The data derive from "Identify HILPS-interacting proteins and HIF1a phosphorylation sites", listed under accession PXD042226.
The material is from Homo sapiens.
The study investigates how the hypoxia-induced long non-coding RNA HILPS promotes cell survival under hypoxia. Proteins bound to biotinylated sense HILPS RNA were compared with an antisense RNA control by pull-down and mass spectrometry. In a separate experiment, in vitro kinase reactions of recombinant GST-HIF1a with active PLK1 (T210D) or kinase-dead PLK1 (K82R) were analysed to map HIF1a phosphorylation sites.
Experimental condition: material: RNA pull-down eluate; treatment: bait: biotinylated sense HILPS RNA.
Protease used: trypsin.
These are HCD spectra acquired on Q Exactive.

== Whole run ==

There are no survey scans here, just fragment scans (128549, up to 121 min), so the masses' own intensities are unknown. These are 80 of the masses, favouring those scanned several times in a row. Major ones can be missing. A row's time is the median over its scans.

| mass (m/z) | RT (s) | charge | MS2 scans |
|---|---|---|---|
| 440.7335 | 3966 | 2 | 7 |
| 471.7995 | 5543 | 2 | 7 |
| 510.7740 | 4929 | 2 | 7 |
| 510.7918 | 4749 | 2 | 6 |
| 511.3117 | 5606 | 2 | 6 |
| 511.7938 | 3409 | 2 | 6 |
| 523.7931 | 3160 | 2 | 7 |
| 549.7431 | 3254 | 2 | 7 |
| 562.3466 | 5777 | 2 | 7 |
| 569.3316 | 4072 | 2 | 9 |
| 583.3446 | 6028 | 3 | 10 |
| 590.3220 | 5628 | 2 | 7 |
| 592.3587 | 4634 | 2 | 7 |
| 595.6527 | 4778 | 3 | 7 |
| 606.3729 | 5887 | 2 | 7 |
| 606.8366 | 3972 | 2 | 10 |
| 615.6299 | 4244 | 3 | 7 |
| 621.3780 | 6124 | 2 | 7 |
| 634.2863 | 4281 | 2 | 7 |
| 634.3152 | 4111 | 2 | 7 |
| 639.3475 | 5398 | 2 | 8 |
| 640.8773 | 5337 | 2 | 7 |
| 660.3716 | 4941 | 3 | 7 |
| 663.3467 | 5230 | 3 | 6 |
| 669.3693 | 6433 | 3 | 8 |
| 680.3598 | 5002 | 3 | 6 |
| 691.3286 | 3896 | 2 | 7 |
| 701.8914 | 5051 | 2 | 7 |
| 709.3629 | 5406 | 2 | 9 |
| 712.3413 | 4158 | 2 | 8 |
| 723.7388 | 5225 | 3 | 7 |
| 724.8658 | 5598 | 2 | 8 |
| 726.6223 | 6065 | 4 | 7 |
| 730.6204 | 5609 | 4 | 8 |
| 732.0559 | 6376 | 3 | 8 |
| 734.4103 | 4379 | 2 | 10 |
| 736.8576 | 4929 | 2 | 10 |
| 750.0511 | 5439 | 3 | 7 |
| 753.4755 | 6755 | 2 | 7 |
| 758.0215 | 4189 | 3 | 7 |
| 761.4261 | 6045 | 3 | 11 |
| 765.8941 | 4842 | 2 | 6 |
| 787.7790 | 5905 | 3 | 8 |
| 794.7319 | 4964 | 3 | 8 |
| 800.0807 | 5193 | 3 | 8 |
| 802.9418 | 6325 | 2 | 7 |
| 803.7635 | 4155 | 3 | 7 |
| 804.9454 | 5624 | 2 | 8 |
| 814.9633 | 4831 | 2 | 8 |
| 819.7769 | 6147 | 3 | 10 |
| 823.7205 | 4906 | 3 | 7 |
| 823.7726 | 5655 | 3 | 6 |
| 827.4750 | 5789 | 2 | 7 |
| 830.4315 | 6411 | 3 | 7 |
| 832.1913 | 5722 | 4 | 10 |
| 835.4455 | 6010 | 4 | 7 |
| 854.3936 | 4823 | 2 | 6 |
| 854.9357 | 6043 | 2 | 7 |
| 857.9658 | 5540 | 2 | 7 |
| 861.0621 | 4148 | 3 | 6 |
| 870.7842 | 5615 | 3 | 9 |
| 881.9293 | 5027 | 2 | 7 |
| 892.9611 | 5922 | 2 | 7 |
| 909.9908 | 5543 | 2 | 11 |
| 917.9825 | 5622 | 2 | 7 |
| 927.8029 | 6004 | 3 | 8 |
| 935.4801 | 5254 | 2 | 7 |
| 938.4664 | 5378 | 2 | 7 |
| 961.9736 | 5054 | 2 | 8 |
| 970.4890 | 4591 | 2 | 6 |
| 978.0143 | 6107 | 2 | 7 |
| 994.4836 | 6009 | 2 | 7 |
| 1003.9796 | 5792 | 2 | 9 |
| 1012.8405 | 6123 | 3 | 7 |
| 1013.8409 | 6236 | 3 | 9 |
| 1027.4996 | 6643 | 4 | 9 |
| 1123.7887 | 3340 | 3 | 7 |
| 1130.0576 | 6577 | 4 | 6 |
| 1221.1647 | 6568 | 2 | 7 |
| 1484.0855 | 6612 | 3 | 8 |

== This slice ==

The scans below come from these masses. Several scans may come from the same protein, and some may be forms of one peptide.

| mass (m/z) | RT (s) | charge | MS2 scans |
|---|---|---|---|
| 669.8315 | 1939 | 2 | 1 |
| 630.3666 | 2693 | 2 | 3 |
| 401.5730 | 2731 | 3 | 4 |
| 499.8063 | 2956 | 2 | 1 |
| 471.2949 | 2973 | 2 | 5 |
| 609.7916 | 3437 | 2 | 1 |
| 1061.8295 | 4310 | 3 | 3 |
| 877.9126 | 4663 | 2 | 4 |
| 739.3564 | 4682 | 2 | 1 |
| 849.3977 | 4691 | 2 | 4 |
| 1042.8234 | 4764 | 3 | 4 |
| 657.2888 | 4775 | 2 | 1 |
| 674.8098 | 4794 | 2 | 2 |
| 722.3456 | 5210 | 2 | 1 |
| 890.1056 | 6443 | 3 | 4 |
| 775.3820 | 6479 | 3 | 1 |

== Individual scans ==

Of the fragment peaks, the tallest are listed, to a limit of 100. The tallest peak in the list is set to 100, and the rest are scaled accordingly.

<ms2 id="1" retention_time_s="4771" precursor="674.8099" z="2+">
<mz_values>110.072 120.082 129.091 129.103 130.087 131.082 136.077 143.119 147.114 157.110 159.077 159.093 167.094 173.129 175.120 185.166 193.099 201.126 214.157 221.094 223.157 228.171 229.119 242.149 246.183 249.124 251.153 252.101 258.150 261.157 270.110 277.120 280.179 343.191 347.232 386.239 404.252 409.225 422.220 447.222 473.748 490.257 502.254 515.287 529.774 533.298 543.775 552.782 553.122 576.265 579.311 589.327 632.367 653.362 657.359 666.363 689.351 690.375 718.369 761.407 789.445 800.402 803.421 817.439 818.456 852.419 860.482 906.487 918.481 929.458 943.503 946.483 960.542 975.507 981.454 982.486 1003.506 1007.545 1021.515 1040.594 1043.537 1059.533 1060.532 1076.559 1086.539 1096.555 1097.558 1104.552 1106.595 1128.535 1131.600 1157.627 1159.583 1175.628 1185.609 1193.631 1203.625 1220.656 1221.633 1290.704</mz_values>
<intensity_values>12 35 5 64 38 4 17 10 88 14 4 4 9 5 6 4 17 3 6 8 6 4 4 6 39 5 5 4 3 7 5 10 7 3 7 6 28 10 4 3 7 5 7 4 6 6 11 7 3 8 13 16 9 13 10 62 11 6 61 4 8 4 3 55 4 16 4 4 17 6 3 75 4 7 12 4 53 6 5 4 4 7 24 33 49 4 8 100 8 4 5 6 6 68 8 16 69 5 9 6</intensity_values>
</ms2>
Matched peaks: y1 (147.114) | y2 (261.157) | y3 (447.222) | y4 (576.265) | y5 (689.351) | y6 (852.419) | y7 (981.454) | y8 (1128.535) | b2 (221.094) | y1-H2O (129.103) | y1-NH3 (130.087) | a2 (193.099) | immonium F (120.082) | immonium Y (136.077)
Ranked matches:
  GYFEYIEE[Carbamidomethyl]NK, 0.70
  GYFEYIE[Carbamidomethyl]ENK, 0.05
From: Heterogeneous nuclear ribonucleoprotein U (HNRNPU, Q00839), if the peptide is right

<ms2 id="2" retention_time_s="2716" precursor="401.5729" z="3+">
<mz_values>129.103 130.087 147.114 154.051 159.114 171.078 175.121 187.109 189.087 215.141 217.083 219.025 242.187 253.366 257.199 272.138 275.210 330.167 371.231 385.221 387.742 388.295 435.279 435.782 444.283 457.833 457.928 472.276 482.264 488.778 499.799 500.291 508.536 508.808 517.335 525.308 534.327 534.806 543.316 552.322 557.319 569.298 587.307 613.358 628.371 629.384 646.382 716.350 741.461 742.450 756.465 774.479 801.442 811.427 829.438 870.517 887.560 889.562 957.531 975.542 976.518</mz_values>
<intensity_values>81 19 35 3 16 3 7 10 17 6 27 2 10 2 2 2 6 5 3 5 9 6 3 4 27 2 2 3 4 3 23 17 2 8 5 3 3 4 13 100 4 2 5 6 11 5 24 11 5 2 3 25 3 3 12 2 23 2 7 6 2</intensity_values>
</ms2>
Matched peaks: y1 (147.114) | y2 (275.210) | y3 (388.295) | y4 (517.335) | y5 (646.382) | y6 (774.479) | y6 2+ (387.742) | y7 (887.560) | y7 2+ (444.283) | y8 2+ (508.808) | y9 2+ (552.322) | b2 (187.109) | y1-H2O (129.103) | y1-NH3 (130.087) | y2-H2O (257.199) | y5-H2O (628.371) | y6-H2O (756.465) | y7-H2O 2+ (435.279) | y8-H2O 2+ (499.799) | y8-NH3 2+ (500.291) | y9-H2O 2+ (543.316) | a2 (159.114) | internal-SE-CO (189.087) | internal-SE (217.083) | internal-LK (242.187) | internal-SEL (330.167) | internal-ELK (371.231) | y7-H2O 2+ M+1 (435.782)
Ranked matches:
  VSELKEELKK, 0.99
From: Heterogeneous nuclear ribonucleoprotein U (HNRNPU, Q00839)

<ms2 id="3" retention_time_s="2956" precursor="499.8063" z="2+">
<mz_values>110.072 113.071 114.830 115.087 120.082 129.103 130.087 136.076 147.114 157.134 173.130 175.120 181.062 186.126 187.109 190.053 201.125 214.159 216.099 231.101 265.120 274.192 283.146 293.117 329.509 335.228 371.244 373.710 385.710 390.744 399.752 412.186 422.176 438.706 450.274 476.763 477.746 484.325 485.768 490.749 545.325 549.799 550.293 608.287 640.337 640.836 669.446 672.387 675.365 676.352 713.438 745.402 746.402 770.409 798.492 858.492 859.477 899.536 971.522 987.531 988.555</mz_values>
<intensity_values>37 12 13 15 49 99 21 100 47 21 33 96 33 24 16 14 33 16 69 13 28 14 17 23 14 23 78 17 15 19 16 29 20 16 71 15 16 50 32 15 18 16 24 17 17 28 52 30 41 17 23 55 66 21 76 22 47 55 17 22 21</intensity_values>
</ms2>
Matched peaks: y1 (175.120) | y2 (274.192) | y3 (371.244) | y4 (484.325) | y5 (669.446) | y5 2+ (335.228) | y6 (798.492) | y6 2+ (399.752) | y7 (899.536) | y7 2+ (450.274) | b2 (201.125) | y6-H2O 2+ (390.744) | a2 (173.130)
Ranked matches:
  VTEK[Carbamidomethyl]IPVR, 0.75
From: Heterogeneous nuclear ribonucleoprotein U (HNRNPU, Q00839), if the peptide is right

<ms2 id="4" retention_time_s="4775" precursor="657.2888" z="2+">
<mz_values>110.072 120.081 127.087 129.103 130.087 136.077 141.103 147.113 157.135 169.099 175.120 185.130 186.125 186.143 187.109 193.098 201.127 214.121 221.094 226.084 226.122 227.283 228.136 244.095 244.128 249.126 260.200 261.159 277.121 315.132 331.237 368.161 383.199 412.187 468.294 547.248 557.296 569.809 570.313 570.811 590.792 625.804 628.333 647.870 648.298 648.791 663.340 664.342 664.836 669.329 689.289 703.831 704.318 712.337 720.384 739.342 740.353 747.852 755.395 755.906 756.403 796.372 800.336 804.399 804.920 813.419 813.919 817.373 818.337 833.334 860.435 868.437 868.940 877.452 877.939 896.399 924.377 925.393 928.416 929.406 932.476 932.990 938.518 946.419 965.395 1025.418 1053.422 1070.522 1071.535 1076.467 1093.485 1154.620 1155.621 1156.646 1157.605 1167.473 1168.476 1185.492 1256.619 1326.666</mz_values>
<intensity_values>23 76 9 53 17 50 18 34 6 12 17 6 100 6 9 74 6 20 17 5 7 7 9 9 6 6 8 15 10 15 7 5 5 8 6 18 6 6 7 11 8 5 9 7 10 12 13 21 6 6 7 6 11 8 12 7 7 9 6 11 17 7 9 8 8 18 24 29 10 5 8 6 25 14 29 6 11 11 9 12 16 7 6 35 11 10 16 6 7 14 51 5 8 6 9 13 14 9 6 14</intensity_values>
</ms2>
Matched peaks: y1 (147.113) | y2 (261.159) | y3 (412.187) | y6 (817.373) | y7 (946.419) | y8 (1093.485) | y8 2+ (547.248) | b2 (221.094) | b3 (368.161) | b8 (1053.422) | b9 (1167.473) | y1-H2O (129.103) | y1-NH3 (130.087) | y2-NH3 (244.128) | y6-NH3 (800.336) | y7-H2O (928.416) | y7-NH3 (929.406) | y8-NH3 (1076.467) | a2 (193.098) | immonium F (120.081) | immonium Y (136.077) | b9 M+1 (1168.476)
Ranked matches:
  GYFEYIEENK plus a sodium ion in place of a proton (+21.982 Da), site not determined, 0.90
From: Heterogeneous nuclear ribonucleoprotein U (HNRNPU, Q00839)

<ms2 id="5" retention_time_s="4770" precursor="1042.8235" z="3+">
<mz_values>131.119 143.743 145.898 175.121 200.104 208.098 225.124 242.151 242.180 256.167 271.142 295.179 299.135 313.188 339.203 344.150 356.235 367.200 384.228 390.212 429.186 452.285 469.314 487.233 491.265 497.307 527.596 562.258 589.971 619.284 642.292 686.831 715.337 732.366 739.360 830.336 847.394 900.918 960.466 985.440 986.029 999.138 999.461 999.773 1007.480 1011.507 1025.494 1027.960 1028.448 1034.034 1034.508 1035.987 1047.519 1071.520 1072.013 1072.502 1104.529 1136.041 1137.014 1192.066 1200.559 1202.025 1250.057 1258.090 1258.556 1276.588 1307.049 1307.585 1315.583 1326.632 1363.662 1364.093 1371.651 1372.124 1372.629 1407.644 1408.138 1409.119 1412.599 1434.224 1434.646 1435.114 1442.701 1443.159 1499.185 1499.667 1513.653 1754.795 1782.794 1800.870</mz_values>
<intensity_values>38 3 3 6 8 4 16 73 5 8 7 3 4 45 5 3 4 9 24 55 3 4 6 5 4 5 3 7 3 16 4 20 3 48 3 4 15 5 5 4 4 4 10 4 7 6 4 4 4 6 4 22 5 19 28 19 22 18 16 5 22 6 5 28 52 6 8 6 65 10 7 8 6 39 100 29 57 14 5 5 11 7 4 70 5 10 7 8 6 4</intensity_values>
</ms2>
Matched peaks: y1 (175.121) | y4 (390.212) | y6 (562.258) | y7 (619.284) | y8 (732.366) | y9 (847.394) | y10 (960.466) | y11 (1047.519) | y12 (1104.529) | y15 (1372.629) | y15 2+ (686.831) | y19 2+ (900.918) | y21 2+ (1007.480) | y22 2+ (1035.987) | y23 2+ (1071.520) | y24 2+ (1136.041) | y25 2+ (1200.559) | y26 2+ (1258.090) | y27 2+ (1315.583) | y28 2+ (1372.124) | y29 2+ (1407.644) | y30 2+ (1443.159) | b2 (242.151) | b3 (313.188) | b4 (384.228) | b5 (497.307) | b9 (985.440) | b13 (1326.632) | b17 (1754.795) | y5-H2O (487.233) | y8-NH3 (715.337) | y14-NH3 (1258.556) | y19-H2O (1782.794) | y27-NH3 2+ (1307.049) | y30-NH3 2+ (1434.646) | b2-NH3 (225.124) | b3-H2O (295.179) | b4-NH3 (367.200) | b15-NH3 2+ (739.360) | a5 (469.314) | internal-QA (200.104) | internal-AAL (256.167) | internal-QAA (271.142) | internal-PAME (429.186) | y23 2+ M+1 (1072.013) | y29 2+ M+1 (1408.138)
Ranked matches:
  LQAALDDEEAGGRPAMEPGNGSLDLGGDSAGR, 0.99
From: Heterogeneous nuclear ribonucleoprotein U (HNRNPU, Q00839)

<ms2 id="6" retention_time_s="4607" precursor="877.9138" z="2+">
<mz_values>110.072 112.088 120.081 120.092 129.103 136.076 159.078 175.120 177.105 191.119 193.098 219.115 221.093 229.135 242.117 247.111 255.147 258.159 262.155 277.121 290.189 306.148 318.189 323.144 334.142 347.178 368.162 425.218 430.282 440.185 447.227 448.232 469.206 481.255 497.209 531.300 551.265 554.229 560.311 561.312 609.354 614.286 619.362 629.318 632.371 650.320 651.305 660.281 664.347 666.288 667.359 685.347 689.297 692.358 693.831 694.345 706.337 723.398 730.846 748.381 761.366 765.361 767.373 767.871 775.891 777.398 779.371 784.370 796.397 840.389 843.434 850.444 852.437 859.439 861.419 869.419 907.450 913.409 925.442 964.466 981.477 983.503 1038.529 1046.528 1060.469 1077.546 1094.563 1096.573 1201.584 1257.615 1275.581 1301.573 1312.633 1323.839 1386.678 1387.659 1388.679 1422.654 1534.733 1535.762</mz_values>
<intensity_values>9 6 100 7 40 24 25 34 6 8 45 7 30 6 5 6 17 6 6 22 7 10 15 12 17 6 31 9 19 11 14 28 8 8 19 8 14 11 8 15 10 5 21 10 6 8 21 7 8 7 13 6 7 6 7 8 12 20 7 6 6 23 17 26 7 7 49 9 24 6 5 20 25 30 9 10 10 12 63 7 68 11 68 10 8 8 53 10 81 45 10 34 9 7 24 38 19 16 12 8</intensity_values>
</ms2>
Compared with scan 4, this peptide measures about 441.25 Da heavier. The peaks in common include scan 4's b2 and b3. Shifted by that mass, divided by the ion's charge: that scan's y7 to 1387.659 (y10 here), y8 to 1534.733 (y11 here), y8 2+ to 767.871 (y11 2+ here).
Matched peaks: y1 (175.120) | y2 (262.155) | y3 (425.218) | y5 (667.359) | y6 (796.397) | y7 (925.442) | y8 (1038.529) | y9 (1201.584) | y10 (1387.659) | y10 2+ (694.345) | y11 (1534.733) | y11 2+ (767.871) | b2 (221.093) | b3 (368.162) | b4 (554.229) | y5-NH3 (650.320) | y6-NH3 (779.371) | y12-H2O 2+ (840.389) | a2 (193.098) | internal-YFE[Carbamidomethyl] (497.209) | immonium R-NH3 (112.088) | immonium F (120.081) | immonium Y (136.076)
Ranked matches:
  GYFE[Carbamidomethyl]YIEENKYSR, 0.90
From: Heterogeneous nuclear ribonucleoprotein U (HNRNPU, Q00839)

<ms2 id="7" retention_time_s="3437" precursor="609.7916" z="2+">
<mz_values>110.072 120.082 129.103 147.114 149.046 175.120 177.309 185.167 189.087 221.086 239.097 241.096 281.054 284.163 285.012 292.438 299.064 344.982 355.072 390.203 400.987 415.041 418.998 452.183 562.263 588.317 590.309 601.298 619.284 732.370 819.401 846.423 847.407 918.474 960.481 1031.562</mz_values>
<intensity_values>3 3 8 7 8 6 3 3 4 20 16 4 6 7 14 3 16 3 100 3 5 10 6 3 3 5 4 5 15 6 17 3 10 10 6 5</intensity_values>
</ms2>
Relative to scan 5, this peptide measures about 1907.88 Da lighter. The peaks in common include that scan's y1, y6, y7, y8 and y10.
Matched peaks: y1 (175.120) | y6 (562.263) | y7 (619.284) | y8 (732.370) | y10 (960.481) | b3-H2O (241.096)
Ranked matches:
  NGSLDLGGDSAGR, 0.99
From: Heterogeneous nuclear ribonucleoprotein U (HNRNPU, Q00839)

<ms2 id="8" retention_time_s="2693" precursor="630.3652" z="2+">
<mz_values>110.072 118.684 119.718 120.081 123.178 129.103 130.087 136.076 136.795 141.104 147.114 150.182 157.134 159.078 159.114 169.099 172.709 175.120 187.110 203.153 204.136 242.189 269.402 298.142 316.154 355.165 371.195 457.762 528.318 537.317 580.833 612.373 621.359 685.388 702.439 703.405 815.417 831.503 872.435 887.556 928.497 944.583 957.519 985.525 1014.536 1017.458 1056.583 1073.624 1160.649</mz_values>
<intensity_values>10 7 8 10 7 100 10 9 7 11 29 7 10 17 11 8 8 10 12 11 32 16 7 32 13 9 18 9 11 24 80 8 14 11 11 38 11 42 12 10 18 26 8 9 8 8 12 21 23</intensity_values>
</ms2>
Matched peaks: y1 (147.114) | y5 (703.405) | y6 (831.503) | y7 (944.583) | y8 (1073.624) | y8 2+ (537.317) | y9 (1160.649) | y9 2+ (580.833) | b2 (187.110) | b3 (316.154) | b7 (872.435) | b8 (985.525) | y1-H2O (129.103) | y1-NH3 (130.087) | y5-H2O (685.388) | y8-NH3 (1056.583) | y8-H2O 2+ (528.318) | b2-H2O (169.099) | b3-H2O (298.142) | a2 (159.114) | p-H2O 2+ (621.359) | internal-LK (242.189)
Ranked matches:
  VSELKE[Carbamidomethyl]ELKK, 0.30
  VSELKEE[Carbamidomethyl]LKK, 0.30
  VSELKEELK[Carbamidomethyl]K, 0.15
From: Heterogeneous nuclear ribonucleoprotein U (HNRNPU, Q00839), if the peptide is right

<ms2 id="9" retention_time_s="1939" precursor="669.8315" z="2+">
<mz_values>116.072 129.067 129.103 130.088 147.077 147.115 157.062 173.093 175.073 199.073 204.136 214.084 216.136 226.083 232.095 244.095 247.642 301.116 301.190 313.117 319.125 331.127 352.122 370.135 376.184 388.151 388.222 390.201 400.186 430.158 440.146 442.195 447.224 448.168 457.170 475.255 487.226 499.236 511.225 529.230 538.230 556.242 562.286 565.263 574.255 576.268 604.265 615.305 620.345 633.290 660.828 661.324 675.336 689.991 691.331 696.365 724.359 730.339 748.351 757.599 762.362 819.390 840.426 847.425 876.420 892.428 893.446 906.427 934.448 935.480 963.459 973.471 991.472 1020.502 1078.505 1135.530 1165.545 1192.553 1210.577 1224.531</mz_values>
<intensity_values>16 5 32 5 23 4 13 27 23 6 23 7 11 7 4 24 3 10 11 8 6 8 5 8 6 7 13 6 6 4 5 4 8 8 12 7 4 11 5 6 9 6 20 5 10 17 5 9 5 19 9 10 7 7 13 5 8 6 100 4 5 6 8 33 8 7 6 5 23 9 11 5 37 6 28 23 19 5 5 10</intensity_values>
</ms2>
Matched peaks: y1 (147.115) | y2 (204.136) | y4 (376.184) | y5 (447.224) | y7 (615.305) | y10 (840.426) | b7 (499.236) | b10 (724.359) | b12 (892.428) | b13 (963.459) | b14 (1020.502) | b15 (1135.530) | b16 (1192.553) | y1-H2O (129.103) | y1-NH3 (130.088) | a13 (935.480) | p-H2O 2+ (660.828) | p-NH3 2+ (661.324)
Ranked matches:
  GGGGGGRPGAPAAGDGK, 0.85
From: Heterogeneous nuclear ribonucleoprotein U (HNRNPU, Q00839)

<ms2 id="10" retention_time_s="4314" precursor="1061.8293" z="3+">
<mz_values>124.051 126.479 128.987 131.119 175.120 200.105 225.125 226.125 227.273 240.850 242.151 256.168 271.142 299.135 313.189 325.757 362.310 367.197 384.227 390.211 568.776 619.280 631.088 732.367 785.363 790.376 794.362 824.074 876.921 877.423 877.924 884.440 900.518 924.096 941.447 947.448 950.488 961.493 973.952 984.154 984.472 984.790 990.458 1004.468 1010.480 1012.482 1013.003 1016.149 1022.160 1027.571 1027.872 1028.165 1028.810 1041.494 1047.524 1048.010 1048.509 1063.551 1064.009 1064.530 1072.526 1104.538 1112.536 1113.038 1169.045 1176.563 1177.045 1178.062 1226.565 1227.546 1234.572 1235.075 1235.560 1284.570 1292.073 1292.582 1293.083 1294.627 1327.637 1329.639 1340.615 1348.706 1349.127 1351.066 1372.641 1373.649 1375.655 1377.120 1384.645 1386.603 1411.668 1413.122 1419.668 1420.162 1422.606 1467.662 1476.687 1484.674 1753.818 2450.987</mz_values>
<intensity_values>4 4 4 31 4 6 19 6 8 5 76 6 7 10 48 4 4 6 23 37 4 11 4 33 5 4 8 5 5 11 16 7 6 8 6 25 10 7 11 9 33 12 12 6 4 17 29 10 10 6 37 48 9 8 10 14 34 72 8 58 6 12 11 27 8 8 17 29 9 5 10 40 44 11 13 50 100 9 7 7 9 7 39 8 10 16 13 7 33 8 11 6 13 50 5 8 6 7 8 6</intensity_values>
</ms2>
Matched peaks: y1 (175.120) | y4 (390.211) | y7 (619.280) | y8 (732.367) | y11 (1047.524) | y12 (1104.538) | y15 (1372.641) | b2 (242.151) | b3 (313.189) | b4 (384.227) | b12 (1227.546) | b23 2+ (1169.045) | b24 2+ (1226.565) | b30 2+ (1476.687) | y16-NH3 (1484.674) | b2-NH3 (225.125) | b4-NH3 (367.197) | b30-H2O 2+ (1467.662) | internal-AAL (256.168) | internal-QAA (271.142) | y15 M+1 (1373.649)
Ranked matches:
  LQAALDDEE[Carbamidomethyl]AGGRPAMEPGNGSLDLGGDSAGR, 0.10
  LQAALDDE[Carbamidomethyl]EAGGRPAMEPGNGSLDLGGDSAGR, 0.10
  LQAALD[Carbamidomethyl]DEEAGGRPAMEPGNGSLDLGGDSAGR, 0.05
  LQAALDD[Carbamidomethyl]EEAGGRPAMEPGNGSLDLGGDSAGR, 0.05
From: Heterogeneous nuclear ribonucleoprotein U (HNRNPU, Q00839), if the peptide is right

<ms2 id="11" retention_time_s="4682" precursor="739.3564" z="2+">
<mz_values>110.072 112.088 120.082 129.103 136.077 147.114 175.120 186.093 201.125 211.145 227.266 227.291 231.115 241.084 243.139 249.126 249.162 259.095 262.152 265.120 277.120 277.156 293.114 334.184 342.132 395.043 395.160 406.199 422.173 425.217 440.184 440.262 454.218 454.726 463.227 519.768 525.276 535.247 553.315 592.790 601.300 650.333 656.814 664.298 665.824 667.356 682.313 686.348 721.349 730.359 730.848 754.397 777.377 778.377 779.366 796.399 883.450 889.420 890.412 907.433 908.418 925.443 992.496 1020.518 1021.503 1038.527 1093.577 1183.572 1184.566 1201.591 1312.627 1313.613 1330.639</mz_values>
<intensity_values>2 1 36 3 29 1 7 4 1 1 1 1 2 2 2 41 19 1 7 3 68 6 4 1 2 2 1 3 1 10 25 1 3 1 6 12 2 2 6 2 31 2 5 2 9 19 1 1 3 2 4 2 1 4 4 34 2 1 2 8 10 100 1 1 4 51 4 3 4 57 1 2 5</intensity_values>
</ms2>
Relative to scan 6, this peptide measures about 277.11 Da lighter. Shared peaks include scan 6's y1, y2, y3, y5, y6, y7, y8 and y9. Moved by the same mass: scan 6's b4 to 277.120 (b2 here).
Matched peaks: y1 (175.120) | y2 (262.152) | y3 (425.217) | y4 (553.315) | y5 (667.356) | y5 2+ (334.184) | y6 (796.399) | y7 (925.443) | y7 2+ (463.227) | y8 (1038.527) | y8 2+ (519.768) | y9 (1201.591) | y9 2+ (601.300) | y10 (1330.639) | y10 2+ (665.824) | b2 (277.120) | b3 (440.184) | b5 (682.313) | y5-NH3 (650.333) | y6-NH3 (779.366) | y7-H2O (907.433) | y7-NH3 (908.418) | y7-H2O 2+ (454.218) | y8-H2O (1020.518) | y8-NH3 (1021.503) | y9-H2O (1183.572) | y9-NH3 (1184.566) | y9-NH3 2+ (592.790) | y10-H2O (1312.627) | y10-NH3 (1313.613) | y10-H2O 2+ (656.814) | b3-H2O (422.173) | b5-H2O (664.298) | a2 (249.126) | p-NH3 2+ (730.848) | internal-EE-H2O (241.084) | internal-YI-CO (249.162) | internal-EE (259.095) | internal-EY-CO (265.120) | internal-YI (277.156) | internal-EY (293.114) | internal-EYI (406.199) | internal-EYIE (535.247) | immonium R-NH3 (112.088) | immonium F (120.082) | immonium Y (136.077)
Ranked matches:
  FEYIEENKYSR, 0.99
From: Heterogeneous nuclear ribonucleoprotein U (HNRNPU, Q00839)

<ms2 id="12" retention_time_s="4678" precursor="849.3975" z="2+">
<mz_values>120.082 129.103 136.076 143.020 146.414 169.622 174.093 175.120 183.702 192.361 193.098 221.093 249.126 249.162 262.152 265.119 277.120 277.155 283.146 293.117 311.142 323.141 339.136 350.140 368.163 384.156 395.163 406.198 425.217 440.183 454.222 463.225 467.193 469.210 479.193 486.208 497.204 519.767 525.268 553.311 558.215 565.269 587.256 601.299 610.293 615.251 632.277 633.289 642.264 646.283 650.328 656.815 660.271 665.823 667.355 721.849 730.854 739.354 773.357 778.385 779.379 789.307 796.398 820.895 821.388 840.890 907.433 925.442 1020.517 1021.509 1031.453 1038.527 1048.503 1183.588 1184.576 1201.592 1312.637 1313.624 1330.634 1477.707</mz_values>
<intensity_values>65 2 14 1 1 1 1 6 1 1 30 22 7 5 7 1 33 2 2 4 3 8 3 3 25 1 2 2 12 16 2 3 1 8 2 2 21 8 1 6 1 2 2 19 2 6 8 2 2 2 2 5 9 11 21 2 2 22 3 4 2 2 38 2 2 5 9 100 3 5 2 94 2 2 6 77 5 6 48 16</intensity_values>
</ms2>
Against scan 6, the neutral mass is about 57.03 Da lighter. Shared peaks include scan 6's y1, y2, y3, y5, y6, y7, y8 and y9. Shifted by that mass, divided by the ion's charge: scan 6's b4 to 497.204, y10 to 1330.634, y10 2+ to 665.823, y11 to 1477.707, y11 2+ to 739.354.
Matched peaks: y1 (175.120) | y2 (262.152) | y3 (425.217) | y4 (553.311) | y5 (667.355) | y6 (796.398) | y7 (925.442) | y7 2+ (463.225) | y8 (1038.527) | y8 2+ (519.767) | y9 (1201.592) | y9 2+ (601.299) | y10 (1330.634) | y10 2+ (665.823) | y11 (1477.707) | y11 2+ (739.354) | y12 2+ (820.895) | b2 (221.093) | b3 (368.163) | b4 (497.204) | b5 (660.271) | b6 (773.357) | b8 (1031.453) | y5-NH3 (650.328) | y6-H2O (778.385) | y6-NH3 (779.379) | y7-H2O (907.433) | y7-H2O 2+ (454.222) | y8-H2O (1020.517) | y8-NH3 (1021.509) | y9-H2O (1183.588) | y9-NH3 (1184.576) | y10-H2O (1312.637) | y10-H2O 2+ (656.815) | b4-H2O (479.193) | b5-H2O (642.264) | a2 (193.098) | a4 (469.210) | a5 (632.277) | p-NH3 2+ (840.890) | internal-FE-CO (249.126) | internal-YI-CO (249.162) | internal-EY-CO (265.119) | internal-FE (277.120) | internal-YI (277.155) | internal-YF-CO (283.146) | internal-EY (293.117) | internal-YF (311.142) | internal-EYI (406.198) | internal-YFE (440.183) | immonium F (120.082) | immonium Y (136.076)
Ranked matches:
  GYFEYIEENKYSR, 0.99
From: Heterogeneous nuclear ribonucleoprotein U (HNRNPU, Q00839)

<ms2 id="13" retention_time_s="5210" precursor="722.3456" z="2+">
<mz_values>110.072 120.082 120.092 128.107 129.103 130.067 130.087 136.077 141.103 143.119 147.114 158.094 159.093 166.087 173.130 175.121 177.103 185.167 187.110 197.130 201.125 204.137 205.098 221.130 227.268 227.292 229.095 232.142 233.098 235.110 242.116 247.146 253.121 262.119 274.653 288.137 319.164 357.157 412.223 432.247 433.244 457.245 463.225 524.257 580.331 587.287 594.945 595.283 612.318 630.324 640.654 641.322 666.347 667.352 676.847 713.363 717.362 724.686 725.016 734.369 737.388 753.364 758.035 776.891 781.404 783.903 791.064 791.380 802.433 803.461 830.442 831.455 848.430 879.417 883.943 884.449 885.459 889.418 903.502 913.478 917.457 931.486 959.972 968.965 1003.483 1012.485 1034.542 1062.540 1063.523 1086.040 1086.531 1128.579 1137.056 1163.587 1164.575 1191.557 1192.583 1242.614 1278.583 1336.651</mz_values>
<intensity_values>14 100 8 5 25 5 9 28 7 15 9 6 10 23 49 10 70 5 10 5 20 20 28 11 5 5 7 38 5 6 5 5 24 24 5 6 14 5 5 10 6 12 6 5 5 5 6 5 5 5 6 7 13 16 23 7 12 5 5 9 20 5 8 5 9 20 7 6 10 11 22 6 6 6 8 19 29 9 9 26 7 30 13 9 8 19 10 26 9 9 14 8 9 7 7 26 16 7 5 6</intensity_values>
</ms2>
Matched peaks: y1 (166.087) | y2 (253.121) | b6 (630.324) | b7 (717.362) | b8 (830.442) | b9 (931.486) | b10 (1062.540) | b11 (1191.557) | b12 (1278.583) | y2-H2O (235.110) | b6-H2O (612.318) | b9-H2O (913.478) | b9-H2O 2+ (457.245) | b11-H2O 2+ (587.287) | a10 (1034.542) | immonium F (120.082)
Ranked matches:
  DRLSASSLTMESF, 0.99
From: Heterogeneous nuclear ribonucleoprotein U (HNRNPU, Q00839)

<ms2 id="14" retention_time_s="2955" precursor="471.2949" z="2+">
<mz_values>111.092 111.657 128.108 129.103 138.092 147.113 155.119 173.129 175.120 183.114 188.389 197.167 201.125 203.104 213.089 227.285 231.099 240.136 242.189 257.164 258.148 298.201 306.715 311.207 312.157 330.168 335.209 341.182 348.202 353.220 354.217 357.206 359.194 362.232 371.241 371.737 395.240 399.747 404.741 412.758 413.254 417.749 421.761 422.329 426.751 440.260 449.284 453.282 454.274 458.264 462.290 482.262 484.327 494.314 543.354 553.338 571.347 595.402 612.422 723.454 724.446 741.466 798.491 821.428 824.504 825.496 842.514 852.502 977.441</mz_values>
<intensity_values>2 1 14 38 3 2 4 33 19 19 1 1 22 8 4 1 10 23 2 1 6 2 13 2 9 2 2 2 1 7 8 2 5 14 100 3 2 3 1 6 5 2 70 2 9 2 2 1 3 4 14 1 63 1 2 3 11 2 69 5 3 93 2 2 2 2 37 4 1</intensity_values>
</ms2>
Matched peaks: y1 (175.120) | y3 (371.241) | y4 (484.327) | y5 (612.422) | y5 2+ (306.715) | y6 (741.466) | y7 (842.514) | y7 2+ (421.761) | b2 (201.125) | b3 (330.168) | b4 (458.264) | b5 (571.347) | y2-NH3 (257.164) | y3-NH3 (354.217) | y5-NH3 (595.402) | y5-NH3 2+ (298.201) | y6-H2O (723.454) | y6-NH3 (724.446) | y6-H2O 2+ (362.232) | y7-H2O (824.504) | y7-H2O 2+ (412.758) | b2-H2O (183.114) | b3-H2O (312.157) | b5-H2O (553.338) | a2 (173.129) | a5 (543.354) | p-H2O 2+ (462.290) | internal-TE-CO (203.104) | internal-TE-H2O (213.089) | internal-TE (231.099) | internal-EK-H2O (240.136) | internal-KI (242.189) | internal-EK (258.148) | internal-TEK-H2O (341.182) | internal-TEK (359.194)
Ranked matches:
  VTEKIPVR, 0.99
From: Heterogeneous nuclear ribonucleoprotein U (HNRNPU, Q00839)

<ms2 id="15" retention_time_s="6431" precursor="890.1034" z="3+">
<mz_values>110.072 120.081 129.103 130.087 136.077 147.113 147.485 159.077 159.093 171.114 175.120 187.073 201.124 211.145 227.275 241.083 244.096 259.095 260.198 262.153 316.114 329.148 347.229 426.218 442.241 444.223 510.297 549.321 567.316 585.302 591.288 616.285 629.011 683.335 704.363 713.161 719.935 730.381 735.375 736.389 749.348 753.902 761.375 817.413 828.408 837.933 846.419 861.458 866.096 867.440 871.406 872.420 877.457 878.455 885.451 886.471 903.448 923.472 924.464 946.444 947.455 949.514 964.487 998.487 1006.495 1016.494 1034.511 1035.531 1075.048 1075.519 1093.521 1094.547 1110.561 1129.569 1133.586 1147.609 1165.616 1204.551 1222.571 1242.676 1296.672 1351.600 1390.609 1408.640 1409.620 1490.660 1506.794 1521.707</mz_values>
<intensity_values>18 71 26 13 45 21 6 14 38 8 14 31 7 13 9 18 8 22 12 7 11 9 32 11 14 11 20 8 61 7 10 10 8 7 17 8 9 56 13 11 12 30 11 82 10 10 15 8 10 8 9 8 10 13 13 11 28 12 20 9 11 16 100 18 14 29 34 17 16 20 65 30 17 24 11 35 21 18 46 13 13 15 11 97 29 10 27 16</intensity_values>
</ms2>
Matched peaks: y1 (147.113) | y2 (260.198) | y3 (347.229) | y4 (510.297) | y5 (567.316) | y6 (730.381) | y7 (817.413) | y8 (964.487) | y9 (1093.521) | y10 (1222.571) | y11 (1351.600) | y12 (1408.640) | y13 (1521.707) | b2 (171.114) | b4 (444.223) | b8 (846.419) | b9 (903.448) | b10 (1034.511) | y1-H2O (129.103) | y1-NH3 (130.087) | y8-NH3 (947.455) | y9-H2O (1075.519) | y10-H2O (1204.551) | y12-H2O (1390.609) | y17-H2O 2+ (946.444) | b4-H2O (426.218) | b9-H2O (885.451) | b10-H2O (1016.494) | b11-H2O (1129.569) | b12-H2O (1242.676) | internal-GE-CO (159.077) | internal-GE (187.073) | internal-SL (201.124) | internal-EE-H2O (241.083) | internal-EE (259.095) | internal-GEE (316.114) | immonium F (120.081) | immonium Y (136.077) | immonium W (159.093)
Ranked matches:
  IGWSLTTSGMLLGEEEFSYGYSLK, 0.99
From: Heterogeneous nuclear ribonucleoprotein U (HNRNPU, Q00839)

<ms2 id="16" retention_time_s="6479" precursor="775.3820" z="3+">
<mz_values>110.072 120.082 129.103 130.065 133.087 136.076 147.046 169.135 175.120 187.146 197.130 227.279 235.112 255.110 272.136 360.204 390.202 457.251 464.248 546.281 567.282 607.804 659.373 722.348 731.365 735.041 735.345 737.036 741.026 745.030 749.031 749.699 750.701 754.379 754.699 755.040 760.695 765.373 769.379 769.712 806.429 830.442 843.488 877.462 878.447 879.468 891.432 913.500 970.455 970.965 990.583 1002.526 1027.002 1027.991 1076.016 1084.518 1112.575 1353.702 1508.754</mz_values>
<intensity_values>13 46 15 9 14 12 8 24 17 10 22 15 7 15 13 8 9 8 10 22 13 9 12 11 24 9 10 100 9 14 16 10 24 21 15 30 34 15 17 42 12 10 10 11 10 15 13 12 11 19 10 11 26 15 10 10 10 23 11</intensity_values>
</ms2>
Matched peaks: y1 (175.120) | y4 (360.204) | y5 (546.281) | y6 (659.373) | y7 (806.429) | y8 (877.462) | y16 2+ (891.432) | y18 2+ (970.455) | y19 2+ (1027.002) | y20 3+ (737.036) | b2 (272.136) | b8 (830.442) | b2-NH3 (255.110) | b9-H2O 2+ (457.251) | p-H2O 3+ (769.379) | p-NH3 3+ (769.712) | immonium F (120.082) | y18 2+ M+1 (970.965)
Ranked matches:
  DRLSASSLTMESFAFLWAGGR with a sodium ion in place of a proton (+21.982 Da); the site is not settled, 0.90
From: Heterogeneous nuclear ribonucleoprotein U (HNRNPU, Q00839)

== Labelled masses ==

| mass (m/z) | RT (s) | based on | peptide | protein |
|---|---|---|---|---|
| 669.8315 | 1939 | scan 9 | GGGGGGRPGAPAAGDGK | HNRNPU |
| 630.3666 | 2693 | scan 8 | VSELKE[Carbamidomethyl]ELKK (only a guess) | HNRNPU, if the peptide is right |
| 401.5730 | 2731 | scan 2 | VSELKEELKK | HNRNPU |
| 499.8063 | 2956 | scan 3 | VTEK[Carbamidomethyl]IPVR (uncertain) | HNRNPU, if the peptide is right |
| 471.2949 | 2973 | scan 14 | VTEKIPVR | HNRNPU |
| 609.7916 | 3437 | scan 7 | NGSLDLGGDSAGR | HNRNPU |
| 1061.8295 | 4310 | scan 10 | LQAALDDEE[Carbamidomethyl]AGGRPAMEPGNGSLDLGGDSAGR (only a guess) | HNRNPU, if the peptide is right |
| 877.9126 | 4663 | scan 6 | GYFE[Carbamidomethyl]YIEENKYSR | HNRNPU |
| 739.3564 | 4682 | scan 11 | FEYIEENKYSR | HNRNPU |
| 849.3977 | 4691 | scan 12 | GYFEYIEENKYSR | HNRNPU |
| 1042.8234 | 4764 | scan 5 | LQAALDDEEAGGRPAMEPGNGSLDLGGDSAGR | HNRNPU |
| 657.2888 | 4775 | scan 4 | GYFEYIEENK plus a sodium ion in place of a proton (+21.982 Da), site not determined | HNRNPU |
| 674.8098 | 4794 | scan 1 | GYFEYIEE[Carbamidomethyl]NK (uncertain) | HNRNPU, if the peptide is right |
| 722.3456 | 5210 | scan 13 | DRLSASSLTMESF | HNRNPU |
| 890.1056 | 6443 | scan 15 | IGWSLTTSGMLLGEEEFSYGYSLK | HNRNPU |
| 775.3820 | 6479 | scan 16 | DRLSASSLTMESFAFLWAGGR + a sodium ion in place of a proton (+21.982 Da) (site open) | HNRNPU |

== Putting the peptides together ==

- Scans 2, 4, 5, 6, 7, 9, 11, 12, 13, 14, 15 and 16: 11 peptides of Heterogeneous nuclear ribonucleoprotein U (HNRNPU, Q00839). These scans cover residues 13-22, 38-69, 218-234, 256-268, 304-324, 340-347 and 361-384 of its 825 residues. Scans 1, 3, 8 and 10 may belong here too.